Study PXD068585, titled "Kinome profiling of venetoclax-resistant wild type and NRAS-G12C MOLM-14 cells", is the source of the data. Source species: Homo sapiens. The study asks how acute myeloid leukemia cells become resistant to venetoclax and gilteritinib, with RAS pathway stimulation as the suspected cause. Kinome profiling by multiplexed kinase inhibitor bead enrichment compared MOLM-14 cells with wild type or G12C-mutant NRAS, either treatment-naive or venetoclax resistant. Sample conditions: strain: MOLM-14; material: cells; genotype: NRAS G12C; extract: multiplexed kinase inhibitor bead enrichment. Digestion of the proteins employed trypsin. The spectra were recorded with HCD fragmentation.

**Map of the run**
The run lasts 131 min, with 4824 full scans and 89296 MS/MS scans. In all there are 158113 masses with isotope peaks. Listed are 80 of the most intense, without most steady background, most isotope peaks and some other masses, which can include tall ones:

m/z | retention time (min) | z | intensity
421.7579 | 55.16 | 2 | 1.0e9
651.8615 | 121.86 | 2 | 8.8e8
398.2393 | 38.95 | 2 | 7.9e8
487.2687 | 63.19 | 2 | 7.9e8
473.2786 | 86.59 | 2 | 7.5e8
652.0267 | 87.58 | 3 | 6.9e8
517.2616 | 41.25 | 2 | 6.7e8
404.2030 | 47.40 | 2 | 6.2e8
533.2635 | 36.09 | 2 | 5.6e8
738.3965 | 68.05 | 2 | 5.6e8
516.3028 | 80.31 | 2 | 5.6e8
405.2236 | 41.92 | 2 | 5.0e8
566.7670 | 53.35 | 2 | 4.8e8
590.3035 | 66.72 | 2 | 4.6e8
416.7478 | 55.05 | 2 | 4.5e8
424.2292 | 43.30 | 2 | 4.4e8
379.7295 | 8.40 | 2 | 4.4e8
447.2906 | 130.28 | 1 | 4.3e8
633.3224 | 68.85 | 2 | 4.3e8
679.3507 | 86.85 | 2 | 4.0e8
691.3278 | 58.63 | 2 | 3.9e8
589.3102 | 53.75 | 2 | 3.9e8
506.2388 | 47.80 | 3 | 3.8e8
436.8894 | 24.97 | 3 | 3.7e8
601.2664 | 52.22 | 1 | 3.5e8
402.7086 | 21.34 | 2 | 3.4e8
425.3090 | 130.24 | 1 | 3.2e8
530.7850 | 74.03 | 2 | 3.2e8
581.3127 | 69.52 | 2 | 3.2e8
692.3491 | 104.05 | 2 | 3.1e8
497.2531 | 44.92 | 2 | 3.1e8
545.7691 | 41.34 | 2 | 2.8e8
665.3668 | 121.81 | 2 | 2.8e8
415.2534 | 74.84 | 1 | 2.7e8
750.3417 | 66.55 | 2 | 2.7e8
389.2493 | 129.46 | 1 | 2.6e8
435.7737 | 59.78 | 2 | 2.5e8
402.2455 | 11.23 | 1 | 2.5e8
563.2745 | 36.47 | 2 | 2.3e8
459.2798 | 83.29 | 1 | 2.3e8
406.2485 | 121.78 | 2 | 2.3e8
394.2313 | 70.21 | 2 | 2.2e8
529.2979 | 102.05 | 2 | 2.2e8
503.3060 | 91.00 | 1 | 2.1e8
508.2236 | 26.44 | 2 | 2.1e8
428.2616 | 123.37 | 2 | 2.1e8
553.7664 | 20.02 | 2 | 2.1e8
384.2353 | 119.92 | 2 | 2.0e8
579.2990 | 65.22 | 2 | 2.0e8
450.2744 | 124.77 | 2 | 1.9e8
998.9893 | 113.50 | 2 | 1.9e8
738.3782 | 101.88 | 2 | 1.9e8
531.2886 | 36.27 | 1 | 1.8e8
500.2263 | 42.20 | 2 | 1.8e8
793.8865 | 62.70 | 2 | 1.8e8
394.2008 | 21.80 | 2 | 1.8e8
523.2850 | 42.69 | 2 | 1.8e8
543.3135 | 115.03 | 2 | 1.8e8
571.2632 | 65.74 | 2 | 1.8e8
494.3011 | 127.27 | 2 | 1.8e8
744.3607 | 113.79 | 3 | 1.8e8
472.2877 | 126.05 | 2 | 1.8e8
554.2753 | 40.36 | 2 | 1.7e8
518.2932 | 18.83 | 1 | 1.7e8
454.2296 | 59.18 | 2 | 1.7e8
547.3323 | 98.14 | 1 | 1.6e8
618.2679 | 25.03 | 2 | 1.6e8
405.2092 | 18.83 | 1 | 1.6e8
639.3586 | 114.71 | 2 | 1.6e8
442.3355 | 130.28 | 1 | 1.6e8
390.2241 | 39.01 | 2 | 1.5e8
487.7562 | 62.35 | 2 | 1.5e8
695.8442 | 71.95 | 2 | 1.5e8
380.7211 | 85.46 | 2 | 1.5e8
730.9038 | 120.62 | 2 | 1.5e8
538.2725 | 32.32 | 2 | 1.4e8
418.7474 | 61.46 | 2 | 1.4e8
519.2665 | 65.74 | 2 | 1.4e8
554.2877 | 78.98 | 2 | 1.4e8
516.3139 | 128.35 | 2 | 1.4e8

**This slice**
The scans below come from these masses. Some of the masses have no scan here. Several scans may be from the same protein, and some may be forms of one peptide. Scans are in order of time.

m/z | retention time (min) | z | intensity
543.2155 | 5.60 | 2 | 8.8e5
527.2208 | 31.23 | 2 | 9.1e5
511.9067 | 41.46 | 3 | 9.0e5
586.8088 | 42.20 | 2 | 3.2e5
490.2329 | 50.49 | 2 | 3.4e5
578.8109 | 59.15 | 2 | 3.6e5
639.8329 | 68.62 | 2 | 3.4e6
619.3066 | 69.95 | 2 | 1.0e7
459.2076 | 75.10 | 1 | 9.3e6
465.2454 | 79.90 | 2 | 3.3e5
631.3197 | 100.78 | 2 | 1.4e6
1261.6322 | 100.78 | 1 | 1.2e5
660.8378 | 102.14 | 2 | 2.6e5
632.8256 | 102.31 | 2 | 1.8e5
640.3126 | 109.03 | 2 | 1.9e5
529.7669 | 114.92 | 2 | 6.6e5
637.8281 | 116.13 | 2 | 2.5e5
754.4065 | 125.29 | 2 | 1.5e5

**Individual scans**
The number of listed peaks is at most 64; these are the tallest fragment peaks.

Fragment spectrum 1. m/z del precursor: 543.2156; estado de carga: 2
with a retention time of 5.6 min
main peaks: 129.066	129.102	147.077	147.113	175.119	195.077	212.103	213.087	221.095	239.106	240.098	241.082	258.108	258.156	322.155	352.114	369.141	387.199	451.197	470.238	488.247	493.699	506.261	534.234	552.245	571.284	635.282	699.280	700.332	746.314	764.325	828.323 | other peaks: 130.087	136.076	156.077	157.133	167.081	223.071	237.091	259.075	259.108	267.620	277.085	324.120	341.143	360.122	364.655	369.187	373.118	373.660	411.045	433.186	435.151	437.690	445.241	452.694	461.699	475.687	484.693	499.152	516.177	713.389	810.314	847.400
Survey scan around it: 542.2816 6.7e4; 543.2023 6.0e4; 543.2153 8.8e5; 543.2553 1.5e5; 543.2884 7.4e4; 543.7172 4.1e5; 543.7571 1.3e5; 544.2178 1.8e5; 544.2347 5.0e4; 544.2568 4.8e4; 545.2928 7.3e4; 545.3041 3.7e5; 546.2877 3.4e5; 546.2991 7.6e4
Call: EQEM(ox)TEM(ox)R (99%)
Identified fragments:
ion	m/z
y1	175.119
b2-18	240.098
b2-17	241.082
b2	258.108
y2-64	258.156
y4-18^2	267.620
y2	322.155
b3-18	369.141
y3-64	387.199
y3-18	433.186
y3	451.197
y4-64	488.247
b4-18	516.177
y4-18	534.234
y4	552.245
y5-64	635.282
y5	699.280
y6-64	764.325
y6-18	810.314
y6	828.323

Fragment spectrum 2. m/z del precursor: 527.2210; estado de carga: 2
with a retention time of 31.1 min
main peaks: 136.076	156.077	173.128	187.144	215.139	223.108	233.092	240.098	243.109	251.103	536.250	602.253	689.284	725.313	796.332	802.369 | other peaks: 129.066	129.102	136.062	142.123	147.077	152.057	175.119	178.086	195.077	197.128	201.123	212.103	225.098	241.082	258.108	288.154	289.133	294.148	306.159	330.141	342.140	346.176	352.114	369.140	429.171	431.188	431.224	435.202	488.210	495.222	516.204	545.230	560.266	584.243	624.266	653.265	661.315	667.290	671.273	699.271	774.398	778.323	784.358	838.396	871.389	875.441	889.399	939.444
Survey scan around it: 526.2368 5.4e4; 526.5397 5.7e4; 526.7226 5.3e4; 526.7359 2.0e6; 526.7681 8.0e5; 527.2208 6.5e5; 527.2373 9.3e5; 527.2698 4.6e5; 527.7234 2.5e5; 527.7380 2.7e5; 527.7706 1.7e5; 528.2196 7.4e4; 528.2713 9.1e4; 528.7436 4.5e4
Relative to scan 1, this peptide measures about 31.99 Da lighter. Shared peaks include scan 1's b2 and y1. Shifted by that mass: scan 1's y5 to 667.290, y6 to 796.332.
Call: EQEMTEMR (99%)
Identified fragments:
ion	m/z
y1	175.119
b2-18	240.098
b2-17	241.082
b2	258.108
y2-17	289.133
y2	306.159
b3-18	369.140
y3	435.202
y4	536.250
y5	667.290
y6-18	778.323
y6	796.332
Likely co-fragmented peptide: YSLSGGGTSSH (2+, m/z 526.74): y1 156.077, y2 243.109, b2 251.103, y3 330.141, y4 431.188, y5 488.210, y6 545.230, y7 602.253, y8 689.284, y9 802.369, y10 889.399

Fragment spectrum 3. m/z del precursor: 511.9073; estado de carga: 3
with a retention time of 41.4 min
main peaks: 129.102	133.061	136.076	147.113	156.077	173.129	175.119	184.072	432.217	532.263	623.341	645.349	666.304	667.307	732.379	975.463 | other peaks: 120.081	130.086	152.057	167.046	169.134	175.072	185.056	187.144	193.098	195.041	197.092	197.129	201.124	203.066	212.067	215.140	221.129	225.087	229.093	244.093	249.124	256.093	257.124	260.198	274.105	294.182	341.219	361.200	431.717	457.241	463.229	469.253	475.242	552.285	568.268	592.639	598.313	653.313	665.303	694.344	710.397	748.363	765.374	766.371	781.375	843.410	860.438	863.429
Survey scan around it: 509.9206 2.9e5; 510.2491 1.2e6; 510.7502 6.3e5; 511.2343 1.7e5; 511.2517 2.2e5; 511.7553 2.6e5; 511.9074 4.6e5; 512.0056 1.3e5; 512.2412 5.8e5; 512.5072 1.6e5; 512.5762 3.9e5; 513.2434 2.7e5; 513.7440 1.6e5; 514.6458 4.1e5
Call: NNSDKDQSLGNWR (99%)
Identified fragments:
ion	m/z
y1	175.119
b2-17	212.067
b2	229.093
y2	361.200
y3	475.242
y4	532.263
y9^2	552.285
y5	645.349
y11^2	653.313
y6	732.379
y7-17	843.410
y7	860.438
y8	975.463

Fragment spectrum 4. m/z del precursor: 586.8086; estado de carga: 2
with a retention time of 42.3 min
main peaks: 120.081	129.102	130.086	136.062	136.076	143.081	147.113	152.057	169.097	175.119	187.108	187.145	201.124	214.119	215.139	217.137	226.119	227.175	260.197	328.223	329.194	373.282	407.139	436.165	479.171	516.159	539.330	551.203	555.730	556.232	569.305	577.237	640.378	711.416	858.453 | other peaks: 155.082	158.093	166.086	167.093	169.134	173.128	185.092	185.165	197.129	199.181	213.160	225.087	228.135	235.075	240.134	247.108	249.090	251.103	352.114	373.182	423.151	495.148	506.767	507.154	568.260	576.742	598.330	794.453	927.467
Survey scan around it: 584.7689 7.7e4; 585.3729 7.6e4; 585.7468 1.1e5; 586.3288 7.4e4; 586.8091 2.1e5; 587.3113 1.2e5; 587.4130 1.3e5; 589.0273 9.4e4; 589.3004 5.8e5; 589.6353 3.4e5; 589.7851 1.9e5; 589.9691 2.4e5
Call: AAATM(ox)ATPLPGR (99%)
Identified fragments:
ion	m/z
b2	143.081
y1-17	158.093
y1	175.119
b3	214.119
y3	329.194
y10-18^2	506.767
y5	539.330
y6	640.378
y7	711.416
y8-64	794.453
y8	858.453

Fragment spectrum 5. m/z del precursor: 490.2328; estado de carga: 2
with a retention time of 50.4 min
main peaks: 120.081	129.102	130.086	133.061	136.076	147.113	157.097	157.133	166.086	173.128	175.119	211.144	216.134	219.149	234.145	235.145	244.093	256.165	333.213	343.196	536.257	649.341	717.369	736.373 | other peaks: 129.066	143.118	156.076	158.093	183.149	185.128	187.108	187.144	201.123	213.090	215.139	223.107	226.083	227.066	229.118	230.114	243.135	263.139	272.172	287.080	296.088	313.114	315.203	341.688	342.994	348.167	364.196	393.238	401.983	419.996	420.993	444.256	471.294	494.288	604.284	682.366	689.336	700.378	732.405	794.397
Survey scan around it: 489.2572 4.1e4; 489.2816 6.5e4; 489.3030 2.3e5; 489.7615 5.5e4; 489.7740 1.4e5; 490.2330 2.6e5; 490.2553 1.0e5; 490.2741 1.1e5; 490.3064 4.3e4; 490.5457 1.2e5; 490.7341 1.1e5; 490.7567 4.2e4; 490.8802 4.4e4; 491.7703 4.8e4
Call: DQSLGNW(kyn)R (90%)
Identified fragments:
ion	m/z
y1-17	158.093
y1	175.119
b2-18	226.083
b2-17	227.066
b2	244.093
b3-18	313.114
y2-17	348.167
y4	536.257
y5	649.341
y6	736.373

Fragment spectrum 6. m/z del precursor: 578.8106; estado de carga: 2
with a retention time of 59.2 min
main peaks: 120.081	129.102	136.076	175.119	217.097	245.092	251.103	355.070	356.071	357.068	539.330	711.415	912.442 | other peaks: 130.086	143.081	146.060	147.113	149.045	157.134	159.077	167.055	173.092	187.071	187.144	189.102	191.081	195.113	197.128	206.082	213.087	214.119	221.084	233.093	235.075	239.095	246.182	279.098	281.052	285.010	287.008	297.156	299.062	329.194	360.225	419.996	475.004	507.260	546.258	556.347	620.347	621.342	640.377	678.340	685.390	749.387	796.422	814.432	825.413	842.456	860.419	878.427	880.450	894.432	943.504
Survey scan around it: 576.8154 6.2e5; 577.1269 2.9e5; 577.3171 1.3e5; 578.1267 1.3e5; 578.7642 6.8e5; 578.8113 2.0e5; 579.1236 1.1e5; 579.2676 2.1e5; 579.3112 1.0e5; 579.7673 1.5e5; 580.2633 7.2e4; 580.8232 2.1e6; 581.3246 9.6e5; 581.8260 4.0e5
Against scan 4, this peptide measures about 16.00 Da lighter. The peaks in common include that scan's b2, b3, y1, y3, y5, y6 and y7. Shifted by that mass: scan 4's y8 to 842.456.
Call: AAATMATPLPGR (90%)
Identified fragments:
ion	m/z
b2	143.081
y1	175.119
b3	214.119
b4-18	297.156
y3	329.194
y5	539.330
y6	640.377
y7	711.415
y8	842.456
y9	943.504

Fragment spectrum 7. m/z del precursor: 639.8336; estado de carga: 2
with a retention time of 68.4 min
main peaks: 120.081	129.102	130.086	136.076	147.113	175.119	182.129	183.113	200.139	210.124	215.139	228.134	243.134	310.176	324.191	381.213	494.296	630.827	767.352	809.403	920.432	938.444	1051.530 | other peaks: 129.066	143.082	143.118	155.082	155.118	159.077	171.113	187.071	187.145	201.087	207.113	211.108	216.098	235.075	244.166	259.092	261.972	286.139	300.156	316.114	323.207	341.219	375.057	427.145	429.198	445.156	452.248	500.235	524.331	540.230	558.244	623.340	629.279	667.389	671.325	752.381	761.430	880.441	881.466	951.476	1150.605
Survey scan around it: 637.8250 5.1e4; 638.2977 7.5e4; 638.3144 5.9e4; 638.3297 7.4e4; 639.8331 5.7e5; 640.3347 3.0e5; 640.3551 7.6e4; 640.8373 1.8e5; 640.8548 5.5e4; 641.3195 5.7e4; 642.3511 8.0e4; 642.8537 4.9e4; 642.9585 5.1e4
Call: QVLEGEEIAYK (99%)
Identified fragments:
ion	m/z
y1-18	129.102
y1-17	130.086
imm(Y)	136.076
y1	147.113
internal EG-28	159.077
internal EG	187.071
a2	200.139
b2-18	210.124
b2-17	211.108
internal LE-28	215.139
b2	228.134
internal LE	243.134
internal EE	259.092
internal LEG	300.156
y2	310.176
internal EGE	316.114
b3-18	323.207
b3-17	324.191
b3	341.219
y3	381.213
internal LEGE	429.198
internal EGEE	445.156
b4-18	452.248
y4	494.296
y5	623.340
p-18^2	630.827
y6	752.381
b7-18	767.352
y7	809.403
b8-18	880.441
y8-18	920.432
y8	938.444
b9-18	951.476
y9	1051.530
y10	1150.605

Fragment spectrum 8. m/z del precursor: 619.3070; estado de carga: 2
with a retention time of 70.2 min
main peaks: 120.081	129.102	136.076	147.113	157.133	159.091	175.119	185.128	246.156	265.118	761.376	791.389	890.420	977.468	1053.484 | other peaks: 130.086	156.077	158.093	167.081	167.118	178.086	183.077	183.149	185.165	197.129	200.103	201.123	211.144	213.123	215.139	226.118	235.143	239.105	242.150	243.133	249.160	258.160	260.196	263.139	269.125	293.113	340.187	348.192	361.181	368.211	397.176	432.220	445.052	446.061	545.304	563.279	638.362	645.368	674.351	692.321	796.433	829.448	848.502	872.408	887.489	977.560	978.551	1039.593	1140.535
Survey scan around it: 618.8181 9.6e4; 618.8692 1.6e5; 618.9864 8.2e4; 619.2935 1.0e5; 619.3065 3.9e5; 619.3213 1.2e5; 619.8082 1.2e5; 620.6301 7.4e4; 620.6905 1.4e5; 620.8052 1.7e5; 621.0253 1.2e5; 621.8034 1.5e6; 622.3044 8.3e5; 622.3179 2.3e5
Call: ALYESELADAR (99%)
Identified fragments:
ion	m/z
imm(Y)	136.076
a2	157.133
y1-17	158.093
b2-18	167.118
y1	175.119
b2	185.128
internal EL-28	215.139
internal EL	243.133
y2	246.156
internal YE-28	265.118
internal YE	293.113
b3	348.192
y3	361.181
y4	432.220
y5	545.304
y6	674.351
y7	761.376
y8-18	872.408
y8	890.420
y9	1053.484

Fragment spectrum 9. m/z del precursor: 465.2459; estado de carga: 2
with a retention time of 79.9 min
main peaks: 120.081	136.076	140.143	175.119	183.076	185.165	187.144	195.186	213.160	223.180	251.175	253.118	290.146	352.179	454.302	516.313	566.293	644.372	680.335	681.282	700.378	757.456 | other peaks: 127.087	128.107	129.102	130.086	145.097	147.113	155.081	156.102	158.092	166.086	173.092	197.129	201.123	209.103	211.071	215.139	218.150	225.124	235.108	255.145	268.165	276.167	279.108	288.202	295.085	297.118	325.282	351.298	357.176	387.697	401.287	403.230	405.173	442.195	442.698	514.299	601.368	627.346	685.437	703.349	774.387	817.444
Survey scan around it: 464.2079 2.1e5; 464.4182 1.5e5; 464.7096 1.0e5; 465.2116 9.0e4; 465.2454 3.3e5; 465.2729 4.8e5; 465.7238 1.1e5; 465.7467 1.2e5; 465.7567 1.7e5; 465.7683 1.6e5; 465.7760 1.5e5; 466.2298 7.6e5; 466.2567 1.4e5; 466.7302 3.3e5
Call: (ac)-LAHYIDR (85%)
Identified fragments:
ion	m/z
a1	128.107
imm(Y)	136.076
b1	156.102
y1-17	158.092
y1	175.119
y2	290.146
y5^2	352.179
y6^2	387.697
y3	403.230
y4	566.293
y5	703.349
y6	774.387

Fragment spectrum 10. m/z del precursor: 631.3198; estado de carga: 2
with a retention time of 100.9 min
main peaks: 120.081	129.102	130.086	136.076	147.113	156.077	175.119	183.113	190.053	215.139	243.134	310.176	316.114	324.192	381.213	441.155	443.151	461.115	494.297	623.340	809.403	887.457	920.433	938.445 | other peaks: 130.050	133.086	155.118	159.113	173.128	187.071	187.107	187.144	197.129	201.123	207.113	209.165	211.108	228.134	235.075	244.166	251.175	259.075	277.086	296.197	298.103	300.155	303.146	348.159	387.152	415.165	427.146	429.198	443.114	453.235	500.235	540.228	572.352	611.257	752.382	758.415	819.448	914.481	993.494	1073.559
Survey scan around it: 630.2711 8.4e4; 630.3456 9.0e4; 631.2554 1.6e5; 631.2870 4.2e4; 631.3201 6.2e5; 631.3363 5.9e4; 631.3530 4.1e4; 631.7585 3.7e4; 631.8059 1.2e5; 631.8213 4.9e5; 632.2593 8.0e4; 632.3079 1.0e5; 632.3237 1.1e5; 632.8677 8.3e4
Against scan 7, the neutral mass is about 17.03 Da lighter. Recurring here: that scan's y1, y2, y3, y4, y5, y6, y7 and y8. Shifted by that mass: scan 7's b2 to 211.108, b3 to 324.192.
Call: (pyro)-QVLEGEEIAYK (99%)
Identified fragments:
ion	m/z
y1-18	129.102
y1-17	130.086
imm(Y)	136.076
y1	147.113
a2	183.113
b2	211.108
a3	296.197
internal EGE-18	298.103
internal LEG	300.155
y2	310.176
internal EGE	316.114
b3	324.192
y3	381.213
internal LEGE	429.198
b4	453.235
y4	494.297
y5	623.340
y6	752.382
y7	809.403
y8-18	920.433
y8	938.445

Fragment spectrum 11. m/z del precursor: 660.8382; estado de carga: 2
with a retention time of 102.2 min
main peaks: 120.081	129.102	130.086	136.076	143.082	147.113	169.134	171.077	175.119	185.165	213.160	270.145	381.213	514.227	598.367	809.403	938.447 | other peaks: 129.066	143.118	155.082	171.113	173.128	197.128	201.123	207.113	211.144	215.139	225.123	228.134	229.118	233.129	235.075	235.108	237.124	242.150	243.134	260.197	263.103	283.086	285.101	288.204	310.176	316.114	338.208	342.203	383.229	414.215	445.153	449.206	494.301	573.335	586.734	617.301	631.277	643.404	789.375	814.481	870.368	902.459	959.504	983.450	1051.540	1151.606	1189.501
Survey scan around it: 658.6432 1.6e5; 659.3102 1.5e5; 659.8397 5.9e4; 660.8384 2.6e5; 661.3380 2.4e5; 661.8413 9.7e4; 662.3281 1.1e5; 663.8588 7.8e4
Against scan 7, this peptide measures about 42.01 Da heavier. Recurring here: that scan's y1, y2, y3, y4, y7, y8 and y9. Shifted by that mass: that scan's b2 to 270.145, b3 to 383.229.
Call: (ac)-QVLEGEEIAYK (90%)
Identified fragments:
ion	m/z
y1-18	129.102
y1-17	130.086
imm(Y)	136.076
a1	143.082
y1	147.113
b1	171.077
a2	242.150
b2	270.145
y2	310.176
internal EGE	316.114
internal VLE	342.203
y3	381.213
b3	383.229
internal EGEE	445.153
y4	494.301
y7	809.403
y8	938.447
y9	1051.540

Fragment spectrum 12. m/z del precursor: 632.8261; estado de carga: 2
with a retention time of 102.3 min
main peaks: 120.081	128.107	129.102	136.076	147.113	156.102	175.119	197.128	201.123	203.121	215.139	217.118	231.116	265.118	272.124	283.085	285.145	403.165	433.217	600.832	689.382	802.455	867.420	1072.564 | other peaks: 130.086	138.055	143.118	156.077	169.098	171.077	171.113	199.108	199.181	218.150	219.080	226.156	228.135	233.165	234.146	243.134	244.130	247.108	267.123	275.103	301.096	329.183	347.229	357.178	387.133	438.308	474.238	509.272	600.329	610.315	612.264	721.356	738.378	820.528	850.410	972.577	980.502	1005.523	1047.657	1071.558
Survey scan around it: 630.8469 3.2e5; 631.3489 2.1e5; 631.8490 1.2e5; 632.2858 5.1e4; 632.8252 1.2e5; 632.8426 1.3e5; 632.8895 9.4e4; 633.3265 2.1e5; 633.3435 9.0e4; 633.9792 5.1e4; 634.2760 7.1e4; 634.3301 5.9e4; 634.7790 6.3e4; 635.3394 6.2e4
Call: (ac)-LELEQTYQAK (90%)
Identified fragments:
ion	m/z
a1	128.107
y1-18	129.102
y1-17	130.086
imm(Y)	136.076
y1	147.113
b1	156.102
y2-17	201.123
y2	218.150
b2	285.145
y3-17	329.183
y4	509.272
y5	610.315
y6-17	721.356
y6	738.378
y7	867.420
y8	980.502

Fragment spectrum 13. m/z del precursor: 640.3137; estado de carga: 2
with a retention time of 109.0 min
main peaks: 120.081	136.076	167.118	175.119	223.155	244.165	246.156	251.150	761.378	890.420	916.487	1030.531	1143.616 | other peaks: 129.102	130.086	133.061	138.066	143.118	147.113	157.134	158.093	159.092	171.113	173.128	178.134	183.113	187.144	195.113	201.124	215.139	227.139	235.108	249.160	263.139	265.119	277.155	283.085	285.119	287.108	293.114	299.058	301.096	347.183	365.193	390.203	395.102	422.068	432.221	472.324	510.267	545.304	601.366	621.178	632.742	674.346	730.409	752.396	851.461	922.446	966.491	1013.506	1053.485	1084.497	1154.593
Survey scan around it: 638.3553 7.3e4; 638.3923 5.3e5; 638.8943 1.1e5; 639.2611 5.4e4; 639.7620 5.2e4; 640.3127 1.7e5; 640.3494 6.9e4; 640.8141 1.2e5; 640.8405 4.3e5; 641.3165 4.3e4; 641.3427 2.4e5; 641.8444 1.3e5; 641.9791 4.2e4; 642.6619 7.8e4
Compared with scan 8, this peptide measures about 42.01 Da heavier. Recurring here: that scan's y1, y2, y4, y5, y6, y7, y8 and y9. Moved by the same mass: scan 8's b2 to 227.139, b3 to 390.203.
Call: (ac)-ALYESELADAR (80%)
Identified fragments:
ion	m/z
imm(Y)	136.076
y1-17	158.093
y1	175.119
b2	227.139
y2	246.156
b3	390.203
y4	432.221
y5	545.304
y6	674.346
y7	761.378
y8	890.420
y9	1053.485

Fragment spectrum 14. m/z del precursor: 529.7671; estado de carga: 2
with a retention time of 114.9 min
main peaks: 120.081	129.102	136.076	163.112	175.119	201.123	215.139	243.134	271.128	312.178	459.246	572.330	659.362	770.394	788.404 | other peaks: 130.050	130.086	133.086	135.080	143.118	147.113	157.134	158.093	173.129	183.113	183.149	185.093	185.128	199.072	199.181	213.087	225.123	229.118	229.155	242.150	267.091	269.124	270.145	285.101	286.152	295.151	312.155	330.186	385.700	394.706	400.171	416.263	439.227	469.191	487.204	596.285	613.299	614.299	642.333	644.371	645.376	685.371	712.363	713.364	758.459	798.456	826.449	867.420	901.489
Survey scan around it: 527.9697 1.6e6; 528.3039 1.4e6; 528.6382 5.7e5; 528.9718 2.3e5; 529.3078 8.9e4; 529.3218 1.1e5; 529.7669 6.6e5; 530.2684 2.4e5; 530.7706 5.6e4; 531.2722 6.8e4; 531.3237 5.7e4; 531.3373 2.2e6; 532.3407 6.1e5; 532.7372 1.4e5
Call: (ac)-DLESLFHR (90%)
Identified fragments:
ion	m/z
imm(F)	120.081
a1	130.050
y1-17	158.093
internal SL-28	173.129
y1	175.119
internal SL-18	183.113
internal SL	201.123
a2	243.134
b2	271.128
y2-17	295.151
y2	312.178
y5^2	330.186
y6-18^2	385.700
y6^2	394.706
b3	400.171
y3	459.246
b4-18	469.191
b4	487.204
y4	572.330
y5-17	642.333
y5	659.362
y6-18	770.394
y6	788.404
y7	901.489

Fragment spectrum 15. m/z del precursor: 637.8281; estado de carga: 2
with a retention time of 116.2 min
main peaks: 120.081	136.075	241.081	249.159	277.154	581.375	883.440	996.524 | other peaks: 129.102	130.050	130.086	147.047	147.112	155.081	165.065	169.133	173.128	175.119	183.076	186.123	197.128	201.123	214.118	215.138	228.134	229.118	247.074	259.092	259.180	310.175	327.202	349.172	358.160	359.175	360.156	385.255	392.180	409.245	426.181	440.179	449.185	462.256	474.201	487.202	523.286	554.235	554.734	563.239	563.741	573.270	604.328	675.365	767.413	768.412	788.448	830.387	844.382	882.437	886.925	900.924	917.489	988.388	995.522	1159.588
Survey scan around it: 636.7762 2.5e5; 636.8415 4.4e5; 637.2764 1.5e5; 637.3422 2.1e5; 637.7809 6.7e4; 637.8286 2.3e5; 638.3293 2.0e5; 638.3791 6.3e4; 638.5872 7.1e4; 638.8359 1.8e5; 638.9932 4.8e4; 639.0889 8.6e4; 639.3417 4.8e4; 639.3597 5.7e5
Call: (ac)-SEVELAAALSDK (90%)
Identified fragments:
ion	m/z
y1-18	129.102
b1	130.050
y1-17	130.086
y1	147.112
b2-18	241.081
b2	259.092
y3	349.172
b3	358.160
y4	462.256
b4	487.202
y6	604.328
y7	675.365
y8	788.448
y9	917.489

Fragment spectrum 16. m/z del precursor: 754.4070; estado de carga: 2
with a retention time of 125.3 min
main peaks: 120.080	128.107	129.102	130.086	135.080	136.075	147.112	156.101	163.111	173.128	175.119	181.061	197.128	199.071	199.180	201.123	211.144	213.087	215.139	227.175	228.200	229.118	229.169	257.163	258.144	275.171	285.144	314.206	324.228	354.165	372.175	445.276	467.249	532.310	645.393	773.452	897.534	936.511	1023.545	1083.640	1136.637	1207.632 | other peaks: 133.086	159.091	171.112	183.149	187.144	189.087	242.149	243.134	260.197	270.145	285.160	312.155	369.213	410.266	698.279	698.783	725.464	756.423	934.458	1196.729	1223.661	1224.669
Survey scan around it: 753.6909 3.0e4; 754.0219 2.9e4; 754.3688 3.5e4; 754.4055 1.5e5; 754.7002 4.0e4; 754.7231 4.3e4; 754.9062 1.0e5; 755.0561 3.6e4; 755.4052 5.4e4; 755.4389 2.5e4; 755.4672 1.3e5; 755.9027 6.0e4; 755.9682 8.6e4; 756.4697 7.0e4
Call: (ac)-LESLSYQLSGLQK (90%)
Identified fragments:
ion	m/z
a1	128.107
y1-18	129.102
y1-17	130.086
imm(Y)	136.075
y1	147.112
b1	156.101
y2-17	258.144
y2	275.171
b2	285.144
b3-18	354.165
b3	372.175
y4	445.276
b4-18	467.249
y5	532.310
y6	645.393
y7-17	756.423
y7	773.452
y8	936.511
y9	1023.545
y10	1136.637
y11	1223.661
y11 iso1	1224.669

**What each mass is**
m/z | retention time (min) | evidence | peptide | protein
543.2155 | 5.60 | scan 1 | EQEM(ox)TEM(ox)R | LMNB2
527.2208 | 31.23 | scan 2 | EQEMTEMR | LMNB2
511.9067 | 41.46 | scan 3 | NNSDKDQSLGNWR | LMNB2
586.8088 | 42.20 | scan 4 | AAATM(ox)ATPLPGR | LMNB2
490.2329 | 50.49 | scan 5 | DQSLGNW(kyn)R | LMNB2
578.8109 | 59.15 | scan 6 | AAATMATPLPGR | LMNB2
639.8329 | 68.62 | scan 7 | QVLEGEEIAYK | LMNB2
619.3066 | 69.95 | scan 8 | ALYESELADAR | LMNB2
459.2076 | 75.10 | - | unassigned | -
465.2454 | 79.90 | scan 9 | (ac)-LAHYIDR | LMNB2 (or a close relative)
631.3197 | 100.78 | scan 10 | (pyro)-QVLEGEEIAYK | LMNB2
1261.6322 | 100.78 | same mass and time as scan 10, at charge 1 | (pyro)-QVLEGEEIAYK | LMNB2
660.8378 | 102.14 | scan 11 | (ac)-QVLEGEEIAYK | LMNB2
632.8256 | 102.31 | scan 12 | (ac)-LELEQTYQAK | LMNB2
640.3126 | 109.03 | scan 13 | (ac)-ALYESELADAR (uncertain) | LMNB2, if the peptide is right
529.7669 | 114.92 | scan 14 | (ac)-DLESLFHR | LMNB2
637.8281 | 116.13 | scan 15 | (ac)-SEVELAAALSDK | LMNB2
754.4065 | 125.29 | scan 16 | (ac)-LESLSYQLSGLQK | LMNB2

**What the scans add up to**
- Scans 1, 2, 3, 4, 5, 6, 7, 8, 9, 10, 11, 12, 14, 15 and 16: 11 peptides of Lamin-B2 (LMNB2, Q03252). These scans cover residues 17-28, 57-63, 94-104, 151-170, 276-285, 314-326, 357-364, 490-502 and 506-516 of its 620 residues. 1 of the peptides could also come from a close relative. Scan 13 may belong here too.